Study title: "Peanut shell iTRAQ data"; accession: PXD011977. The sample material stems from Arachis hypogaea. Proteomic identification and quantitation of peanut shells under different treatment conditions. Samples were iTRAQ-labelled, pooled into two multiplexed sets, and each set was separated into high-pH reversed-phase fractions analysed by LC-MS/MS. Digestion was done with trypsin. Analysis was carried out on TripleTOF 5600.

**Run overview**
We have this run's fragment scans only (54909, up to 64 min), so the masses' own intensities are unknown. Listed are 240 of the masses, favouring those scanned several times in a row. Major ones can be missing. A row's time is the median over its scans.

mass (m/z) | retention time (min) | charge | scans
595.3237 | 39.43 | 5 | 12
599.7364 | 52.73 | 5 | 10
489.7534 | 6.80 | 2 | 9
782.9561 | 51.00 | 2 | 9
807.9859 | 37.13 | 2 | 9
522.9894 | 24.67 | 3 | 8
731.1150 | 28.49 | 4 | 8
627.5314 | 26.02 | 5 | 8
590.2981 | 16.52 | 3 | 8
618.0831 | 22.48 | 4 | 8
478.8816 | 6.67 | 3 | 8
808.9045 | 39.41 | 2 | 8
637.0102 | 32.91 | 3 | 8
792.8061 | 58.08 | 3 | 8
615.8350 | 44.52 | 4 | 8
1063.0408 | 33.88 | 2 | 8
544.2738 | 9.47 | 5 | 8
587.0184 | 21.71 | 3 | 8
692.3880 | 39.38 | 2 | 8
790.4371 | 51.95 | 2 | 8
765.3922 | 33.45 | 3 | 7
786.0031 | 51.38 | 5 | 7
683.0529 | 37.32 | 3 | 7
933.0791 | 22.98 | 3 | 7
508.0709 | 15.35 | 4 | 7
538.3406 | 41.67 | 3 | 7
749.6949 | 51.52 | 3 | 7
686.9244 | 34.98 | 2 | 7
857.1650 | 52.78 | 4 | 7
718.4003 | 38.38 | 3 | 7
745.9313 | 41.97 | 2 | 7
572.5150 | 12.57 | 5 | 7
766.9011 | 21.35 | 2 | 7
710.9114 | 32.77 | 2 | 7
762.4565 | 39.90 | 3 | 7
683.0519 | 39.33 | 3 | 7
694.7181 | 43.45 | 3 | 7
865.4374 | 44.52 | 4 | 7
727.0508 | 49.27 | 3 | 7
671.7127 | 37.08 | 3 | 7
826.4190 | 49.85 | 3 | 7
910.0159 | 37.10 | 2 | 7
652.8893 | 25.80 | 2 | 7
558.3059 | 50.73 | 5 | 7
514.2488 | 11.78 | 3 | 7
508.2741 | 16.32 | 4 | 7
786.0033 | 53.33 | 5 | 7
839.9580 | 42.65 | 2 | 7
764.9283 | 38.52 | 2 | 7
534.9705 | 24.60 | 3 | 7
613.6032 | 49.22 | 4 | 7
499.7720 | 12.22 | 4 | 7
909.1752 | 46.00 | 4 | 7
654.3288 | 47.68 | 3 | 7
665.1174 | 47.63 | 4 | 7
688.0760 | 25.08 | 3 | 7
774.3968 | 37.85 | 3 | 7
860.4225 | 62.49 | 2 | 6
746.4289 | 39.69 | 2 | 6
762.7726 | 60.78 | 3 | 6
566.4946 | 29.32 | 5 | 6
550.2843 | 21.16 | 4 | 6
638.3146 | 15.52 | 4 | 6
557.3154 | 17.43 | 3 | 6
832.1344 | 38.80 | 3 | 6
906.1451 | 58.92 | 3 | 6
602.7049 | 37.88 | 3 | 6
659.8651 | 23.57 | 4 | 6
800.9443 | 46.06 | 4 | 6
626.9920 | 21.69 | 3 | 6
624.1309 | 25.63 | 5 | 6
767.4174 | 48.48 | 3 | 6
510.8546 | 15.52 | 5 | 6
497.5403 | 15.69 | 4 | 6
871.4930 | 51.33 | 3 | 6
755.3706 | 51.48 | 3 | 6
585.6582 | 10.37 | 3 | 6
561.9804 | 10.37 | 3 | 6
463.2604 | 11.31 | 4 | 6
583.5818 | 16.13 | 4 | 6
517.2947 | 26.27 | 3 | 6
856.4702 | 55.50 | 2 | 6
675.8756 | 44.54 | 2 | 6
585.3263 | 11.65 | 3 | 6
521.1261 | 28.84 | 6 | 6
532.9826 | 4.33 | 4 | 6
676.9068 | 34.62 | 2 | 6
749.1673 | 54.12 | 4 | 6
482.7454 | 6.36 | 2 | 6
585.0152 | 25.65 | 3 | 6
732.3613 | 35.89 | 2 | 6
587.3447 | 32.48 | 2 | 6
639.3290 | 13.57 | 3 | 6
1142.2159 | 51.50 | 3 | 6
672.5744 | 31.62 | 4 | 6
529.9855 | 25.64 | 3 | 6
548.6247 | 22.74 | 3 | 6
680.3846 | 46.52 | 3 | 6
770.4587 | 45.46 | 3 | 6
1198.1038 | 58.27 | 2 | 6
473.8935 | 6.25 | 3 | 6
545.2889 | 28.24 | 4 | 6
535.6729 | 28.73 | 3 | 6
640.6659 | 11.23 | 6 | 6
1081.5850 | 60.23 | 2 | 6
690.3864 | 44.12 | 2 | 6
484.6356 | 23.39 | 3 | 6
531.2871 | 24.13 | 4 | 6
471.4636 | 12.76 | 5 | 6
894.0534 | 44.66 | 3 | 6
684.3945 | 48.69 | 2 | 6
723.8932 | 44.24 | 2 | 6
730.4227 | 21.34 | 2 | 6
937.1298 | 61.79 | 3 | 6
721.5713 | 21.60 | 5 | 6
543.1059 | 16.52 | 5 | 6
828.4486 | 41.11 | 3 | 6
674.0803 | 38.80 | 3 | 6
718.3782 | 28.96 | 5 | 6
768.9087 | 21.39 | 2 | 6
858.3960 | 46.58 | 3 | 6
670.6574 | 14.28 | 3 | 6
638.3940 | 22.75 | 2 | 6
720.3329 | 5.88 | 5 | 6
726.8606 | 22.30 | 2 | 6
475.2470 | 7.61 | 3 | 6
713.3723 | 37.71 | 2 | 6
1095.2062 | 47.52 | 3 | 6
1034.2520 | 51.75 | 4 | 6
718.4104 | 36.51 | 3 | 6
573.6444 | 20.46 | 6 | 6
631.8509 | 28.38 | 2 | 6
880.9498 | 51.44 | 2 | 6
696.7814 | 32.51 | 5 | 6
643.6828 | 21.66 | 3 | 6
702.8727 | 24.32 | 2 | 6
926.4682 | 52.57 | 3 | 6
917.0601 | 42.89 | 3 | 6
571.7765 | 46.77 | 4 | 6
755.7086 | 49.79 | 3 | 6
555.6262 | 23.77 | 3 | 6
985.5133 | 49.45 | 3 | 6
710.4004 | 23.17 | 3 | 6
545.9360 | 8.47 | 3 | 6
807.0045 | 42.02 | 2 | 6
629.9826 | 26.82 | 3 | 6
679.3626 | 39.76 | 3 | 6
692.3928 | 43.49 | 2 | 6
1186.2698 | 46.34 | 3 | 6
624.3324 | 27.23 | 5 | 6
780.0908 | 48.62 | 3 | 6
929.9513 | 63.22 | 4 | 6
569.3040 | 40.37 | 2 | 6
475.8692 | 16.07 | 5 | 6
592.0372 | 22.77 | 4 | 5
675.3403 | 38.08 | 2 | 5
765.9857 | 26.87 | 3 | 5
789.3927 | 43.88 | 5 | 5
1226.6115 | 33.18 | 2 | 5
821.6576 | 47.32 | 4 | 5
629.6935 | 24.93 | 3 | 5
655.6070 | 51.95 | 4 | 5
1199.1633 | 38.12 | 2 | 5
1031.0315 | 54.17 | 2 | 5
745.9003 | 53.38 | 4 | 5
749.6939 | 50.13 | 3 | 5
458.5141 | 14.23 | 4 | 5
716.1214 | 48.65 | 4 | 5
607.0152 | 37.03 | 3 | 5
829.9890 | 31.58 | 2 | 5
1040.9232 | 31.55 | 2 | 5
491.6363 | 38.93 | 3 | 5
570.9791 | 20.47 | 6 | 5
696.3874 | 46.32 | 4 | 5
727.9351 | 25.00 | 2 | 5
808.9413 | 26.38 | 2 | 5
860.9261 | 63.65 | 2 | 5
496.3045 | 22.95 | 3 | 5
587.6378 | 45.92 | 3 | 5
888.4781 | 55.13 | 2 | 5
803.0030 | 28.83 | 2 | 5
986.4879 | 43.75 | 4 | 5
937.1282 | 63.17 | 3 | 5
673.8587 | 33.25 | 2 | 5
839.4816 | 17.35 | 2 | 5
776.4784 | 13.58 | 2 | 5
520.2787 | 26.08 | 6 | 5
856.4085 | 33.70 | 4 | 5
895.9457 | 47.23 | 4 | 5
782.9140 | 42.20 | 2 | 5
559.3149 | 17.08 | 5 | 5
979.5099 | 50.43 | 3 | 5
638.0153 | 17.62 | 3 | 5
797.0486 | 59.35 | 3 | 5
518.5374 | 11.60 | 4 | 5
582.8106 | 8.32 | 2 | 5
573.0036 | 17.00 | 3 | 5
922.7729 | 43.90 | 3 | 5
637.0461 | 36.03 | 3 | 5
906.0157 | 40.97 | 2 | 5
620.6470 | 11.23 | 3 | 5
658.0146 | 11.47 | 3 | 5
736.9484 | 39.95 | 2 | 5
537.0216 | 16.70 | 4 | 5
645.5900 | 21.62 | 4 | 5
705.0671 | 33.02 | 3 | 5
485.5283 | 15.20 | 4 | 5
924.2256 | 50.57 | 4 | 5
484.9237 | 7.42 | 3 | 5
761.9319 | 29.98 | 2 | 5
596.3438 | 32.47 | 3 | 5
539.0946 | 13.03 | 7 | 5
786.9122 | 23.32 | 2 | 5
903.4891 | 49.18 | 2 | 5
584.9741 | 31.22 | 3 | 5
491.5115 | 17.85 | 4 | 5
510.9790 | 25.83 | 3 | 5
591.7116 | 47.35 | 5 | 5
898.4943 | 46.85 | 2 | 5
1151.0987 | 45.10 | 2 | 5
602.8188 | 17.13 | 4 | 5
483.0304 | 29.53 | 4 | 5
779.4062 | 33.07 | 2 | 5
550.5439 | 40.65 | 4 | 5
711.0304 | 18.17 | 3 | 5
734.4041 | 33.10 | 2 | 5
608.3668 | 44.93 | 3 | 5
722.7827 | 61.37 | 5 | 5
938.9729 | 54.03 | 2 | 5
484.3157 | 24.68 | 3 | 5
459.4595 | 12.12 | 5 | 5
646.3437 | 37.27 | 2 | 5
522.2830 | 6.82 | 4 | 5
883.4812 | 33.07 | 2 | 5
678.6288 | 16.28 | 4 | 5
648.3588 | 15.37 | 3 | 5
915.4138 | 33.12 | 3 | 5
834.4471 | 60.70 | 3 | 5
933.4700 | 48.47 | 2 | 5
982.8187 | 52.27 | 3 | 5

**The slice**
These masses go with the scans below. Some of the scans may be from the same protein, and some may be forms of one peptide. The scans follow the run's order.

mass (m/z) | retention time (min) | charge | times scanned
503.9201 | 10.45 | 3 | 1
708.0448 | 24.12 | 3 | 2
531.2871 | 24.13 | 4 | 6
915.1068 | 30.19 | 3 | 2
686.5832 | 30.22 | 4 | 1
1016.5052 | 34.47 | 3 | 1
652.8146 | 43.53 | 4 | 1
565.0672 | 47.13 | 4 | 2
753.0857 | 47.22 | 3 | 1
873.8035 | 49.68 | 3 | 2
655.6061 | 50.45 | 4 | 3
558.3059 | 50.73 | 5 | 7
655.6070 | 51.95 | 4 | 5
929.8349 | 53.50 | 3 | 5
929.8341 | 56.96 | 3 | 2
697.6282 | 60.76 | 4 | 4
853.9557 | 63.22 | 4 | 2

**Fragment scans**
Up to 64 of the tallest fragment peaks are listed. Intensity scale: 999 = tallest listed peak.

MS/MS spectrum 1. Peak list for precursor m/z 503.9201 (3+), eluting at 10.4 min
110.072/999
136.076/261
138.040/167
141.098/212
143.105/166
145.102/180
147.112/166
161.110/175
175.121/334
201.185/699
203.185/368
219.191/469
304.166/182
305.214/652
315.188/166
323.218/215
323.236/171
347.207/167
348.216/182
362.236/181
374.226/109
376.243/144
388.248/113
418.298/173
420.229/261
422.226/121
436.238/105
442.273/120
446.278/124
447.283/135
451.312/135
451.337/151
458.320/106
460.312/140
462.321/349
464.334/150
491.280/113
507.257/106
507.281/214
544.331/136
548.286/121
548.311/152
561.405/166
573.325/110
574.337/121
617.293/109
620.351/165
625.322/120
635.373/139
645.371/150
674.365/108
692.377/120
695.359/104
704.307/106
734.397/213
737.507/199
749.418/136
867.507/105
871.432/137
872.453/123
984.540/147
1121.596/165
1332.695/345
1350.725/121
Annotated peaks:
175.121: y1
304.166: y2
617.293: y5
362.236: b1
491.280: b2
548.311: b3
695.359: b4
305.214: tag ion
Match: (+304.21)-GEGFPTPTDER
Assignment confidence: likely, 70%
Protein: Peptide-methionine (R)-S-oxide reductase (Ahy_A03g011777, A0A445DRQ7), if the peptide is right

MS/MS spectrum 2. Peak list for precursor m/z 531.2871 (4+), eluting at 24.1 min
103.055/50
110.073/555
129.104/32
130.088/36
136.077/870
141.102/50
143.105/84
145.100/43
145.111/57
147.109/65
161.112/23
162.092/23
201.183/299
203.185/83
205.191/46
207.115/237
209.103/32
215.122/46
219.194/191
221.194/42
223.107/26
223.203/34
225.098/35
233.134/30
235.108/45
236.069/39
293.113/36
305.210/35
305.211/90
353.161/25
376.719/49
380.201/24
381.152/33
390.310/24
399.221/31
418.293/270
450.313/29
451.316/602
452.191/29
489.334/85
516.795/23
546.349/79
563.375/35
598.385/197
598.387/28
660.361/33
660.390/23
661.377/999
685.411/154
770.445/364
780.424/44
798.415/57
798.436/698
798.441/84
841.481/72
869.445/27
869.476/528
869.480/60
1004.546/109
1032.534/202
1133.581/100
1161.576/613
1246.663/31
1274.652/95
Annotated peaks:
451.316: y1
598.387: y2
685.411: y3
418.293: b1
489.334: b2
546.349: b3
661.377: b4
798.441: b5
869.480: b6
1032.534: b7
1161.576: b8
1274.652: b9
780.424: b5-H2O
770.445: a5
841.481: a6
1004.546: a7
1133.581: a8
1246.663: a9
209.103: internal HA
235.108: internal AY
293.113: internal YE
110.073: immonium H
136.077: immonium Y
305.210: tag ion
Match: (+304.21)-LAGDHAYEIYSFK(+304.21)
Assignment confidence: near certain, 99%
Protein: Uncharacterized protein (Ahy_A05g023646, A0A445D4P4)

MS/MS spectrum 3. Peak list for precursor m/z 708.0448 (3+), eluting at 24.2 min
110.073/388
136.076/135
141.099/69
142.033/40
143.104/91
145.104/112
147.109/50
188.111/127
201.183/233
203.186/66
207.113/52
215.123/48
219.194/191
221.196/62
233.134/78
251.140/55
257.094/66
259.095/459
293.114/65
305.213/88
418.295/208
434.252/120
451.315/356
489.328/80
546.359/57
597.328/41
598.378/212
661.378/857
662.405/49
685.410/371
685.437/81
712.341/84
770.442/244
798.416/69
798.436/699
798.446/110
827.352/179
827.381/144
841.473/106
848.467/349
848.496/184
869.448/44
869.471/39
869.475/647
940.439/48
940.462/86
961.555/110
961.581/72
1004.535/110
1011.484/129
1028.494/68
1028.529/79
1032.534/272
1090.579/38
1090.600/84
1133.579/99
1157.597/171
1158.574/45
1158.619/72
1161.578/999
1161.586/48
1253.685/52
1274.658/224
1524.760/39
The same neutral mass as scan 2, at another charge and at about the same time. Shared peaks include that scan's b5, b6, b7, b8, b9, y1, y2 and y3.
Annotated peaks:
451.315: y1
598.378: y2
685.410: y3
848.496: y4
961.555: y5
1090.600: y6
1253.685: y7
418.295: b1
489.328: b2
546.359: b3
661.378: b4
798.436: b5
869.475: b6
1032.534: b7
1161.586: b8
1274.658: b9
1524.760: b11
770.442: a5
841.473: a6
1004.535: a7
1133.579: a8
293.114: internal YE
110.073: immonium H
136.076: immonium Y
305.213: tag ion
Match: (+304.21)-LAGDHAYEIYSFK(+304.21)
Assignment confidence: near certain, 99%
Protein: Uncharacterized protein (Ahy_A05g023646, A0A445D4P4)

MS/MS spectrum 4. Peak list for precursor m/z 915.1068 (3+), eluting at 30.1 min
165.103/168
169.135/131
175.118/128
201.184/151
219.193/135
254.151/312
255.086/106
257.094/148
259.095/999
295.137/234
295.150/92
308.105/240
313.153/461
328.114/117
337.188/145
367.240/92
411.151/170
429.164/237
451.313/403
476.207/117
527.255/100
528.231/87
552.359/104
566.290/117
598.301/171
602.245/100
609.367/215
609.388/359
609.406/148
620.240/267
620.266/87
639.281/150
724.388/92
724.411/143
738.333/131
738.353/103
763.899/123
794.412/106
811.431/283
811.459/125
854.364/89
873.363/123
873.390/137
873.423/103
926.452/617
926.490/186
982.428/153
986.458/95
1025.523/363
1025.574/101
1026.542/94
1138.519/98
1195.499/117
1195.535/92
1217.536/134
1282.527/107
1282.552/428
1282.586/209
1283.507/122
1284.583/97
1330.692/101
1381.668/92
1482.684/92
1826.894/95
Annotated peaks:
451.313: y1
552.359: y2
609.388: y3
724.411: y4
811.459: y5
926.490: y6
1025.523: y7
1330.692: y10
763.899: y12^2
308.105: b2
620.240: b5
873.390: b8
986.458: b9
1217.536: b11
794.412: y5-NH3
602.245: b5-H2O
254.151: internal PGV
566.290: internal PSQPGV
598.301: internal PGVIC(+57.02)A
Match: FC(+57.02)PSQPGVIC(+57.02)APVGTFVDSDGTK(+304.21)
Assignment confidence: near certain, 99%
Protein: Uncharacterized protein (Ahy_A05g023646, A0A445D4P4)

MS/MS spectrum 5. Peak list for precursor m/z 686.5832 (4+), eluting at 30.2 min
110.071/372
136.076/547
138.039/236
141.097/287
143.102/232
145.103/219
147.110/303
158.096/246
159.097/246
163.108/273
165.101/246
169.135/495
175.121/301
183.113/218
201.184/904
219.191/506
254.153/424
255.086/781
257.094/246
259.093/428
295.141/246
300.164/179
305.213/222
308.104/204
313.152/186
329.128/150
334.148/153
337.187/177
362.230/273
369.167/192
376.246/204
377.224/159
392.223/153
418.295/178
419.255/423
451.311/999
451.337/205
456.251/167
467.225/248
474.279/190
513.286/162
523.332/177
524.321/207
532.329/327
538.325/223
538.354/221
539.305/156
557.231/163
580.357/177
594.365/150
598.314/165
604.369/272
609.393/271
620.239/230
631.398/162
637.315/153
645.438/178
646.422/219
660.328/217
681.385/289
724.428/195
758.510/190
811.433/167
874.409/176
Same neutral mass as scan 4, at another charge and at about the same time. Shared peaks include that scan's b2, b5, y1, y3 and y4.
Annotated peaks:
451.311: y1
609.393: y3
724.428: y4
811.433: y5
637.315: y9^2
308.104: b2
620.239: b5
Match: FC(+57.02)PSQPGVIC(+57.02)APVGTFVDSDGTK(+304.21)
Assignment confidence: likely, 70%
Protein: Uncharacterized protein (Ahy_A05g023646, A0A445D4P4), if the peptide is right

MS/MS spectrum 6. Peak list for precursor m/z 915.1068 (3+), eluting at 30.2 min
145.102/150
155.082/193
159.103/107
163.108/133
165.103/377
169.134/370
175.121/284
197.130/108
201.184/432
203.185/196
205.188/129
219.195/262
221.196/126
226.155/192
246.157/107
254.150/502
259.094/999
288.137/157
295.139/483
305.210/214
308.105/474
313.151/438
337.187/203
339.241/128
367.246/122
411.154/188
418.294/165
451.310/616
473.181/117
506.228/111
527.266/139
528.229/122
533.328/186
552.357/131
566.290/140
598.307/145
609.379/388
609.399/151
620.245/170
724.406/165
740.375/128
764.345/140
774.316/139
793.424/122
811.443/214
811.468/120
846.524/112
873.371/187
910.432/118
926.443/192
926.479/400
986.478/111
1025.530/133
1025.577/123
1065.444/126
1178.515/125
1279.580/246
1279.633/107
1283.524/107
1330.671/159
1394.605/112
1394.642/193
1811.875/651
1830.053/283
The same precursor as scan 4 and at about the same time. Recurring here: scan 4's y1, y2, y3, y4, y5, y6, y7 and y10.
Annotated peaks:
451.310: y1
552.357: y2
609.379: y3
724.406: y4
811.443: y5
926.479: y6
1025.530: y7
1330.671: y10
308.105: b2
620.245: b5
774.316: b7
873.371: b8
986.478: b9
793.424: y5-H2O
566.290: internal PSQPGV
305.210: tag ion
Match: FC(+57.02)PSQPGVIC(+57.02)APVGTFVDSDGTK(+304.21)
Assignment confidence: near certain, 99%
Protein: Uncharacterized protein (Ahy_A05g023646, A0A445D4P4)

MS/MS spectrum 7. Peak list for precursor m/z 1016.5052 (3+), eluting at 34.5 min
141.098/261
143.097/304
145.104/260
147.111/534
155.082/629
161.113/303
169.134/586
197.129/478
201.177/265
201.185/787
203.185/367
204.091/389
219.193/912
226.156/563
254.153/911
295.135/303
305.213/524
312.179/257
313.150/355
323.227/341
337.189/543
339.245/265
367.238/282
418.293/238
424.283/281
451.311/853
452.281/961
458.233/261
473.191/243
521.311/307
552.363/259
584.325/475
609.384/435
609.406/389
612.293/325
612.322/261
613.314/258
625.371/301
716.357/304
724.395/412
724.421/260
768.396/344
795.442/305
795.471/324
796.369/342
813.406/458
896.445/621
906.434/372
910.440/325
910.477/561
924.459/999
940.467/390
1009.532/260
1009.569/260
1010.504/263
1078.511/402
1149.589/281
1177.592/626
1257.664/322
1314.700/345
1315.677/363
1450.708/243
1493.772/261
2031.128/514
Against scan 4, this peptide measures about 304.20 Da heavier. Recurring here: that scan's y1, y2, y3 and y4. Moved by the same mass: scan 4's b8 to 1177.592.
Annotated peaks:
451.311: y1
552.363: y2
609.384: y3
724.421: y4
452.281: b1
612.322: b2
924.459: b5
1078.511: b7
1177.592: b8
1450.708: b10
906.434: b5-H2O
424.283: a1
584.325: a2
1010.504: precursor-H2O^3
313.150: internal PSQ
305.213: tag ion
Match: (+304.21)-FC(+57.02)PSQPGVIC(+57.02)APVGTFVDSDGTK(+304.21)
Assignment confidence: very likely, 90%
Protein: Uncharacterized protein (Ahy_A05g023646, A0A445D4P4)

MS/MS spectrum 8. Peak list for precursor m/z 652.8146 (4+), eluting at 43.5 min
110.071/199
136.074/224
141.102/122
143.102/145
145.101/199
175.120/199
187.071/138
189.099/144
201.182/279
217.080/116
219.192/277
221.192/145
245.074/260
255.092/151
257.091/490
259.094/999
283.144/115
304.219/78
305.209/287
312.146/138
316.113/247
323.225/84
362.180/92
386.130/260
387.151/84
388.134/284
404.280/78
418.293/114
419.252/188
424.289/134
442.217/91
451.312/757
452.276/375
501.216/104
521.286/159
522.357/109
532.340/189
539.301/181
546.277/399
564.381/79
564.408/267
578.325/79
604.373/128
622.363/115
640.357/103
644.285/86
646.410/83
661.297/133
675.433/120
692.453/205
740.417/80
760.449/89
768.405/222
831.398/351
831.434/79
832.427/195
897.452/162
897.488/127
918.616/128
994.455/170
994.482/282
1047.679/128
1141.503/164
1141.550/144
Annotated peaks:
175.120: y1
546.277: y4
661.297: y5
831.398: y7
994.482: y8
1141.550: y9
452.276: b1
539.301: b2
640.357: b3
768.405: b4
897.452: b5
442.217: y3-NH3
644.285: y5-NH3
424.289: a1
740.417: a4
316.113: internal ADE
110.071: immonium H
136.074: immonium Y
305.209: tag ion
Match: (+304.21)-FSTQELADEAAFYGIDSHFR
Assignment confidence: near certain, 99%
Protein: Calcium-transporting ATPase (Ahy_A07g037432, A0A445CIU0)

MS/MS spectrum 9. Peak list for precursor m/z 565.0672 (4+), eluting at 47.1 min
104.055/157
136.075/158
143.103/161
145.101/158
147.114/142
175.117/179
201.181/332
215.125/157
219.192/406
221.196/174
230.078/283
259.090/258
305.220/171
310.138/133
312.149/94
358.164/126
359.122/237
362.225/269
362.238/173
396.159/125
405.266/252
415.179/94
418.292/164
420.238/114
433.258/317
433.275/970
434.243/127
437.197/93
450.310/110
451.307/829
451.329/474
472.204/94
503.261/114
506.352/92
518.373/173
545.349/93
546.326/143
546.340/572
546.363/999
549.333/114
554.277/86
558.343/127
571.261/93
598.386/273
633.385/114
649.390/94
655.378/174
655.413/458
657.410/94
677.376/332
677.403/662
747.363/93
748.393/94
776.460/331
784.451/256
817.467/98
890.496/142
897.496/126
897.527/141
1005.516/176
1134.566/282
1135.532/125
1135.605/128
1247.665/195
Annotated peaks:
598.386: y2
655.413: y3
784.451: y4
897.527: y5
362.238: b1
433.275: b2
546.363: b3
677.403: b4
776.460: b5
890.496: b6
1005.516: b7
1134.566: b8
1247.665: b9
359.122: internal NDE
472.204: internal NDEL
104.055: immonium M
Match: (+304.21)-GALMVNDELLLEGFK(+304.21)
Assignment confidence: toss-up, 50%
Close rivals: (+304.21)-GALMVNDELILEGFK(+304.21) (toss-up, 50%)
Protein: dihydropyrimidinase (Ahy_A07g031496, A0A445C471)

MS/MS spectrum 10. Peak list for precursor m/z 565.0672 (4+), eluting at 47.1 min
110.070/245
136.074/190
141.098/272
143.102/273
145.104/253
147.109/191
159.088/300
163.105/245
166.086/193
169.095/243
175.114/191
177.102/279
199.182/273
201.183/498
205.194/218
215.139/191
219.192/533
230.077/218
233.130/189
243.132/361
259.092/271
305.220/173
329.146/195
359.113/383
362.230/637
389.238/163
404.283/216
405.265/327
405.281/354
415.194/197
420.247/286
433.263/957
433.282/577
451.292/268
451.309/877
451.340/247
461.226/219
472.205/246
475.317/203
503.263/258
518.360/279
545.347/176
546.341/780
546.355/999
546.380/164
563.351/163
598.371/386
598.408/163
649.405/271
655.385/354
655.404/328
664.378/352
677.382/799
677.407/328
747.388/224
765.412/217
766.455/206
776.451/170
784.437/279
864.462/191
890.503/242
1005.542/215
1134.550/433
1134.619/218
Annotated peaks:
451.309: y1
598.371: y2
655.404: y3
784.437: y4
362.230: b1
433.263: b2
546.355: b3
677.407: b4
776.451: b5
890.503: b6
1005.542: b7
1134.550: b8
766.455: y4-H2O
405.281: a2
518.360: a3
359.113: internal NDE
Match: (+304.21)-GALMVNDELLLEGFK(+304.21)
Assignment confidence: toss-up, 50%
Close rivals: (+304.21)-GALMVNDELILEGFK(+304.21) (toss-up, 50%)
Protein: dihydropyrimidinase (Ahy_A07g031496, A0A445C471)

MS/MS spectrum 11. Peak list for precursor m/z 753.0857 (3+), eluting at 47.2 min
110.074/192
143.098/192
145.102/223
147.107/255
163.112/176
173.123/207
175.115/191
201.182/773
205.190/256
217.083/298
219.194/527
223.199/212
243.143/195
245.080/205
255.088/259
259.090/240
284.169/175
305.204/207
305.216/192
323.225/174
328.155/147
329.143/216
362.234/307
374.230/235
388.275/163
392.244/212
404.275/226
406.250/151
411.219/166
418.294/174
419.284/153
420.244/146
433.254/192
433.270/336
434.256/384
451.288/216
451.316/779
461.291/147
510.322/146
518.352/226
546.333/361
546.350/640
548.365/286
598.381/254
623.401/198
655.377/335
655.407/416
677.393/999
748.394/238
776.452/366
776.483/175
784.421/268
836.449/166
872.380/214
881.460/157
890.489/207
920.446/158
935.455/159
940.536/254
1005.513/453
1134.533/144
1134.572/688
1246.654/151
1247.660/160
Annotated peaks:
451.316: y1
598.381: y2
655.407: y3
362.234: b1
433.270: b2
546.350: b3
677.393: b4
776.452: b5
890.489: b6
1134.572: b8
1247.660: b9
518.352: a3
329.143: internal VND
Match: (+304.21)-GALMVNDELLLEGFK(+304.21)
Assignment confidence: toss-up, 50%
Close rivals: (+304.21)-GALMVNDELILEGFK(+304.21) (toss-up, 50%)
Protein: dihydropyrimidinase (Ahy_A07g031496, A0A445C471)

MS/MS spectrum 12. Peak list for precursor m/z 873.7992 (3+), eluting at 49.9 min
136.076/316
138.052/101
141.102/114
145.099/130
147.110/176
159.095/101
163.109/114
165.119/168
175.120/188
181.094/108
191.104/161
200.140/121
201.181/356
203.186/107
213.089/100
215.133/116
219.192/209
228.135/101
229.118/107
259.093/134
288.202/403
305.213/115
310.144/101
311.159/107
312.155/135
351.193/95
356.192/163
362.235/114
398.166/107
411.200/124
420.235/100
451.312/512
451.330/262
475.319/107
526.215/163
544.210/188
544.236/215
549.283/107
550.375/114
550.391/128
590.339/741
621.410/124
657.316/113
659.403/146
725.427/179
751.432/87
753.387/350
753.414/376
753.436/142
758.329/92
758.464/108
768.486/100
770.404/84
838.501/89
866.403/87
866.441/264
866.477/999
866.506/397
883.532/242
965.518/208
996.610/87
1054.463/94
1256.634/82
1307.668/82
Annotated peaks:
451.312: y1
550.391: y2
768.486: y4
883.532: y5
996.610: y6
362.235: b1
475.319: b2
590.339: b3
753.414: b4
866.506: b5
838.501: a5
657.316: internal PTETDL
136.076: immonium Y
305.213: tag ion
Match: (+304.21)-GLDYIPTETDLTIDFAVK(+304.21)
Assignment confidence: near certain, 99%
Protein: Uncharacterized protein (Ahy_A05g023646, A0A445D4P4)

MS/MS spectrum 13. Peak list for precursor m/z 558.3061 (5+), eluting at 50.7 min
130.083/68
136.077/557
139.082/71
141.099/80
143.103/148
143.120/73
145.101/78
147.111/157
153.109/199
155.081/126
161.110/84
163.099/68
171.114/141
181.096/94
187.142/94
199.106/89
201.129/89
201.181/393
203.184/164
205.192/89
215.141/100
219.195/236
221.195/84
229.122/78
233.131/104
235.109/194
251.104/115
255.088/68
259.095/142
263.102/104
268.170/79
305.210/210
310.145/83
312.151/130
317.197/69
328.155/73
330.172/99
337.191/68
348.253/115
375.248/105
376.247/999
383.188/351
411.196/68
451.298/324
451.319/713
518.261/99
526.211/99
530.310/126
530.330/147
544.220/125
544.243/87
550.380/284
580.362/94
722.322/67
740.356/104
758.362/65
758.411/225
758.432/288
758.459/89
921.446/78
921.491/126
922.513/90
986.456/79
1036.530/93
Annotated peaks:
451.319: y1
550.380: y2
376.247: b1
530.330: b3
758.432: b5
921.491: b6
348.253: a1
383.188: internal PGLD
544.220: internal PTETD
136.077: immonium Y
305.210: tag ion
Match: (+304.21)-APGLDYIPTETDLTIDFAVK(+304.21)
Assignment confidence: very likely, 90%
Protein: Uncharacterized protein (Ahy_A05g023646, A0A445D4P4)

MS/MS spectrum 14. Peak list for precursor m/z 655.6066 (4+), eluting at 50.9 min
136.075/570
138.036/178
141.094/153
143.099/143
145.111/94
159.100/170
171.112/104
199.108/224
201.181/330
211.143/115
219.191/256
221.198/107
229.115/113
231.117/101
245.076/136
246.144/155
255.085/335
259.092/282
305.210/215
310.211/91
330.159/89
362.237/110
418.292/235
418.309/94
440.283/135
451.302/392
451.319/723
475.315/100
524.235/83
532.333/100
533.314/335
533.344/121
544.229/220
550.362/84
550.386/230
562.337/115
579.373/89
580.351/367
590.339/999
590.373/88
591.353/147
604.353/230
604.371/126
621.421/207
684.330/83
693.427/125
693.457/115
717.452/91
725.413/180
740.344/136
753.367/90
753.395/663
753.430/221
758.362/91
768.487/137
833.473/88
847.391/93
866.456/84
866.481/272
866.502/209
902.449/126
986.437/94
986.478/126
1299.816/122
The same neutral mass as scan 12, at another charge. The peaks in common include that scan's b1, b2, b3, b5, y1, y2 and y4.
Annotated peaks:
451.319: y1
550.386: y2
621.421: y3
768.487: y4
362.237: b1
475.315: b2
590.339: b3
753.395: b4
866.502: b5
725.413: a4
136.075: immonium Y
305.210: tag ion
Match: (+304.21)-GLDYIPTETDLTIDFAVK(+304.21)
Assignment confidence: near certain, 99%
Protein: Uncharacterized protein (Ahy_A05g023646, A0A445D4P4)

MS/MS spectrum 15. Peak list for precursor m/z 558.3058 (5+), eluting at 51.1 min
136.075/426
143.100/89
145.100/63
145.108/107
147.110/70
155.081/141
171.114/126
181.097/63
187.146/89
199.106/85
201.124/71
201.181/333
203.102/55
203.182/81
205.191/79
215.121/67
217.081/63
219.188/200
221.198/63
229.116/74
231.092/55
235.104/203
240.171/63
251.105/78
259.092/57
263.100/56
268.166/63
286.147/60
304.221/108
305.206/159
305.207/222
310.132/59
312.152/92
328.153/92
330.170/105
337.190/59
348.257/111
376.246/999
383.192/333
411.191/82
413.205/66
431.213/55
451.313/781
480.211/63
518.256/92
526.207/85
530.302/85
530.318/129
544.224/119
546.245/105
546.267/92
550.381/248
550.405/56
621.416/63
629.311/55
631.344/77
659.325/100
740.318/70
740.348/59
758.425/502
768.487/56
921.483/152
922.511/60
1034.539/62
The same precursor as scan 13 and at about the same time. Recurring here: that scan's b1, b3, b5, b6, y1 and y2.
Annotated peaks:
451.313: y1
550.381: y2
621.416: y3
768.487: y4
376.246: b1
530.318: b3
758.425: b5
921.483: b6
155.081: internal PG
199.106: internal PT
217.081: internal TD
229.116: internal LD
235.104: internal DF-CO
263.100: internal DF
546.245: internal PGLDY
136.075: immonium Y
305.207: tag ion
Match: (+304.21)-APGLDYIPTETDLTIDFAVK(+304.21)
Assignment confidence: very likely, 90%
Protein: Uncharacterized protein (Ahy_A05g023646, A0A445D4P4)

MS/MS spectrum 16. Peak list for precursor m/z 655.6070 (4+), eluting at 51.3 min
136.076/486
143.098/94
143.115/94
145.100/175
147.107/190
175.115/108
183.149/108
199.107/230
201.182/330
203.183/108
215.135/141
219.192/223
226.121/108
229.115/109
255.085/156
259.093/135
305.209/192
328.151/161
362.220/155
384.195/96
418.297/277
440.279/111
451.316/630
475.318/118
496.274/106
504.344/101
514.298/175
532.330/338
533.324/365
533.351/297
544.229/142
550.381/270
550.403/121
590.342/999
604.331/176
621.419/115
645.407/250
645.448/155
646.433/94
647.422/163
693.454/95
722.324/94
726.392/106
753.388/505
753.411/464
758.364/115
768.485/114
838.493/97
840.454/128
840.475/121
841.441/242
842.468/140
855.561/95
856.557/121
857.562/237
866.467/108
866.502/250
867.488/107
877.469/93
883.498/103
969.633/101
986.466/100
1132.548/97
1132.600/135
The same precursor as scan 14 and at about the same time. The peaks in common include scan 14's b2, b3, b4, b5, y1, y2, y3 and y4.
Annotated peaks:
451.316: y1
550.381: y2
621.419: y3
768.485: y4
883.498: y5
877.469: y13^2
475.318: b2
590.342: b3
753.411: b4
866.502: b5
533.351: y2-NH3
838.493: a5
328.151: internal PTE
136.076: immonium Y
305.209: tag ion
Match: (+304.21)-GLDYIPTETDLTIDFAVK(+304.21)
Assignment confidence: very likely, 90%
Protein: Uncharacterized protein (Ahy_A05g023646, A0A445D4P4)

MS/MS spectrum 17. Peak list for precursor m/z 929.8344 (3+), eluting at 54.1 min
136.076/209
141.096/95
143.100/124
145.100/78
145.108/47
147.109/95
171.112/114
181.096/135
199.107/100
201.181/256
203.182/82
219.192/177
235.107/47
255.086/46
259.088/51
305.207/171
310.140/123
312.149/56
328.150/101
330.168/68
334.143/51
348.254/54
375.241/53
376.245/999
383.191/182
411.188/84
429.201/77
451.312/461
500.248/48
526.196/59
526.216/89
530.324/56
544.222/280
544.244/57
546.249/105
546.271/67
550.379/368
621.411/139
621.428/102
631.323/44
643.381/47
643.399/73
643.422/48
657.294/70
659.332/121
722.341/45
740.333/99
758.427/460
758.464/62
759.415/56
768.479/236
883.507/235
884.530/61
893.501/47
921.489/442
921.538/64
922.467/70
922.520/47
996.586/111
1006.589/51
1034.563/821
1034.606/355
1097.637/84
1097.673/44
The same neutral mass as scan 15, in a different charge state, but 3 min later. Recurring here: scan 15's b1, b3, b5, b6, y1, y2, y3 and y4.
Annotated peaks:
451.312: y1
550.379: y2
621.411: y3
768.479: y4
883.507: y5
996.586: y6
1097.637: y7
376.245: b1
530.324: b3
643.399: b4
758.427: b5
921.489: b6
1034.563: b7
348.254: a1
171.112: internal GL
181.096: internal PT-H2O
199.107: internal PT
383.191: internal PGLD
544.222: internal PTETD
546.249: internal PGLDY
659.332: internal PGLDYI
136.076: immonium Y
305.207: tag ion
Match: (+304.21)-APGLDYIPTETDLTIDFAVK(+304.21)
Assignment confidence: near certain, 99%
Protein: Uncharacterized protein (Ahy_A05g023646, A0A445D4P4)

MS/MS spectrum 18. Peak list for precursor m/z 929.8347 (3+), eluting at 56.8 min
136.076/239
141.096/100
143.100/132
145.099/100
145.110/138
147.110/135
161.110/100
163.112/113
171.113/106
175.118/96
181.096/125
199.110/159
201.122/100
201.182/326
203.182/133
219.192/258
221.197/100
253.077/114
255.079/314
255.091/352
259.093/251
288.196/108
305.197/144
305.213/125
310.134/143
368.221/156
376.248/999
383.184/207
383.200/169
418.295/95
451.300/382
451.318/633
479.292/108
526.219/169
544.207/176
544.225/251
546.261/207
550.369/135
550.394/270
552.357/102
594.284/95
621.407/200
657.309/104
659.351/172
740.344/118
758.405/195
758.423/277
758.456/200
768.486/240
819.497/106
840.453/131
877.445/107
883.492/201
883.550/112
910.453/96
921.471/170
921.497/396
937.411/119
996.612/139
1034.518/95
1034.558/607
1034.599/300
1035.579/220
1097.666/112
The same precursor as scan 17, but 3 min later. Shared peaks include that scan's b1, b5, b6, y1 and y4.
Annotated peaks:
451.318: y1
550.394: y2
768.486: y4
996.612: y6
1097.666: y7
376.248: b1
758.423: b5
921.497: b6
1034.599: b7
544.225: internal PTETD
657.309: internal PTETDL
136.076: immonium Y
305.213: tag ion
Match: (+304.21)-APGLDYIPTETDLTIDFAVK(+304.21)
Assignment confidence: very likely, 90%
Protein: Uncharacterized protein (Ahy_A05g023646, A0A445D4P4)

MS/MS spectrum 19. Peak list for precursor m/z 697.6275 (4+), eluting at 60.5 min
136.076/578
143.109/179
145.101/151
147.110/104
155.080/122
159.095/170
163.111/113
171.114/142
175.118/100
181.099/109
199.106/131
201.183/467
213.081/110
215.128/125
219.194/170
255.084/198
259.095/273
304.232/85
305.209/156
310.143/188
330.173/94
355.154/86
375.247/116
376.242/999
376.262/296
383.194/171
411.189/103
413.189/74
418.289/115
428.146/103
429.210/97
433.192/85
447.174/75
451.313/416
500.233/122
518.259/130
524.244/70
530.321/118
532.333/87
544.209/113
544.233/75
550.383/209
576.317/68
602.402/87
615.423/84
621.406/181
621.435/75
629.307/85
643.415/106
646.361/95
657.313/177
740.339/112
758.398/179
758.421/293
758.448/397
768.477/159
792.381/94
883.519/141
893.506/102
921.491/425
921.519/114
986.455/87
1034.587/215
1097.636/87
The same neutral mass as scan 17, in a different charge state, but 6 min later. Recurring here: scan 17's b3, b6, y1, y2, y5 and y7.
Annotated peaks:
451.313: y1
550.383: y2
621.435: y3
883.519: y5
1097.636: y7
530.321: b3
643.415: b4
758.448: b5
921.491: b6
1034.587: b7
376.242: y4-NH3^2
893.506: a6
383.194: internal PGLD
447.174: internal TETD
136.076: immonium Y
305.209: tag ion
Match: (+304.21)-APGLDYIPTETDLTIDFAVK(+304.21)
Assignment confidence: near certain, 99%
Protein: Uncharacterized protein (Ahy_A05g023646, A0A445D4P4)

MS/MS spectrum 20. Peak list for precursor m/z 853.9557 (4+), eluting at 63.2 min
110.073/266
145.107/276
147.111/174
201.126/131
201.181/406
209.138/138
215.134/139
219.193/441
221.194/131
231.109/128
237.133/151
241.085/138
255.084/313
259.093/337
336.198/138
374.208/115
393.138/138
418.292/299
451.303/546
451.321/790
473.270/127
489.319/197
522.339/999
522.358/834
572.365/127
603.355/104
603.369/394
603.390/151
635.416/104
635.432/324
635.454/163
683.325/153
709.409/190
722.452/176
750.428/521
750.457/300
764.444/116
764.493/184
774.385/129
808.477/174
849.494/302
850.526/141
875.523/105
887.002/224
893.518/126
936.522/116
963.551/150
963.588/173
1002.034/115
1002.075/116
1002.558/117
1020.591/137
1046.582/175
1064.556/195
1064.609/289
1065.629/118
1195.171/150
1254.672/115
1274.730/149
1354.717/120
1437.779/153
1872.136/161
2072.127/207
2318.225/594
Annotated peaks:
451.321: y1
522.358: y2
635.432: y3
764.493: y4
893.518: y5
418.292: b1
603.369: b3
750.457: b4
849.494: b5
963.551: b6
1064.609: b7
1274.730: b9
1437.779: b10
887.002: b13^2
936.522: b14^2
1002.075: b15^2
2318.225: b18
1195.171: b19^2
875.523: y5-H2O
1046.582: b7-H2O
2072.127: b16-H2O
336.198: internal VVH
374.208: internal PLY
473.270: internal PLYV
110.073: immonium H
Match: (+304.21)-LANFVNTPLYVVHVMSIDAMEEIAK(+304.21)
Assignment confidence: near certain, 99%
Protein: dihydropyrimidinase (Ahy_A07g031496, A0A445C471)

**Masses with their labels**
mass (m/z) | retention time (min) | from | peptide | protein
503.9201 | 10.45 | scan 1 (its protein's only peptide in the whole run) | (+304.21)-GEGFPTPTDER (uncertain) | Peptide-methionine (R)-S-oxide reductase (A0A445DRQ7), if the peptide is right (rests on one peptide)
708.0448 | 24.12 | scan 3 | (+304.21)-LAGDHAYEIYSFK(+304.21) | Uncharacterized protein (A0A445D4P4)
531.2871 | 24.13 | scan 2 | (+304.21)-LAGDHAYEIYSFK(+304.21) | Uncharacterized protein (A0A445D4P4)
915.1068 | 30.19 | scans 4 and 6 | FC(+57.02)PSQPGVIC(+57.02)APVGTFVDSDGTK(+304.21) | Uncharacterized protein (A0A445D4P4)
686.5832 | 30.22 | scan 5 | FC(+57.02)PSQPGVIC(+57.02)APVGTFVDSDGTK(+304.21) (uncertain) | Uncharacterized protein (A0A445D4P4), if the peptide is right
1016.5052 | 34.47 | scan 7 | (+304.21)-FC(+57.02)PSQPGVIC(+57.02)APVGTFVDSDGTK(+304.21) | Uncharacterized protein (A0A445D4P4)
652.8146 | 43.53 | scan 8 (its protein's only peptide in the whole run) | (+304.21)-FSTQELADEAAFYGIDSHFR | Calcium-transporting ATPase (A0A445CIU0) (rests on one peptide)
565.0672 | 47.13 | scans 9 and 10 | (+304.21)-GALMVNDELLLEGFK(+304.21) (I or L uncertain) | dihydropyrimidinase (A0A445C471)
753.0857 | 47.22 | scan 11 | (+304.21)-GALMVNDELLLEGFK(+304.21) (I or L uncertain) | dihydropyrimidinase (A0A445C471)
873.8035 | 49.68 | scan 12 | (+304.21)-GLDYIPTETDLTIDFAVK(+304.21) | Uncharacterized protein (A0A445D4P4)
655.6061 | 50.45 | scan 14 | (+304.21)-GLDYIPTETDLTIDFAVK(+304.21) | Uncharacterized protein (A0A445D4P4)
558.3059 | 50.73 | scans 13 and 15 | (+304.21)-APGLDYIPTETDLTIDFAVK(+304.21) | Uncharacterized protein (A0A445D4P4)
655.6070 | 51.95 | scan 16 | (+304.21)-GLDYIPTETDLTIDFAVK(+304.21) | Uncharacterized protein (A0A445D4P4)
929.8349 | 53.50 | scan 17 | (+304.21)-APGLDYIPTETDLTIDFAVK(+304.21) | Uncharacterized protein (A0A445D4P4)
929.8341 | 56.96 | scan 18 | (+304.21)-APGLDYIPTETDLTIDFAVK(+304.21) | Uncharacterized protein (A0A445D4P4)
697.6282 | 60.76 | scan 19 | (+304.21)-APGLDYIPTETDLTIDFAVK(+304.21) | Uncharacterized protein (A0A445D4P4)
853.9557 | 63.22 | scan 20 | (+304.21)-LANFVNTPLYVVHVMSIDAMEEIAK(+304.21) | dihydropyrimidinase (A0A445C471)

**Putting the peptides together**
- Scans 2, 3, 4, 6, 7, 12, 13, 14, 15, 16, 17, 18 and 19: 4 peptides of Uncharacterized protein (Ahy_A05g023646, A0A445D4P4). These scans cover residues 85-104 and 143-178 of its 210 residues. Scan 5 may belong here too.
- Scans 9, 10, 11 and 20: 2 peptides of dihydropyrimidinase (Ahy_A07g031496, A0A445C471). These scans cover residues 206-220 and 276-300 of its 536 residues.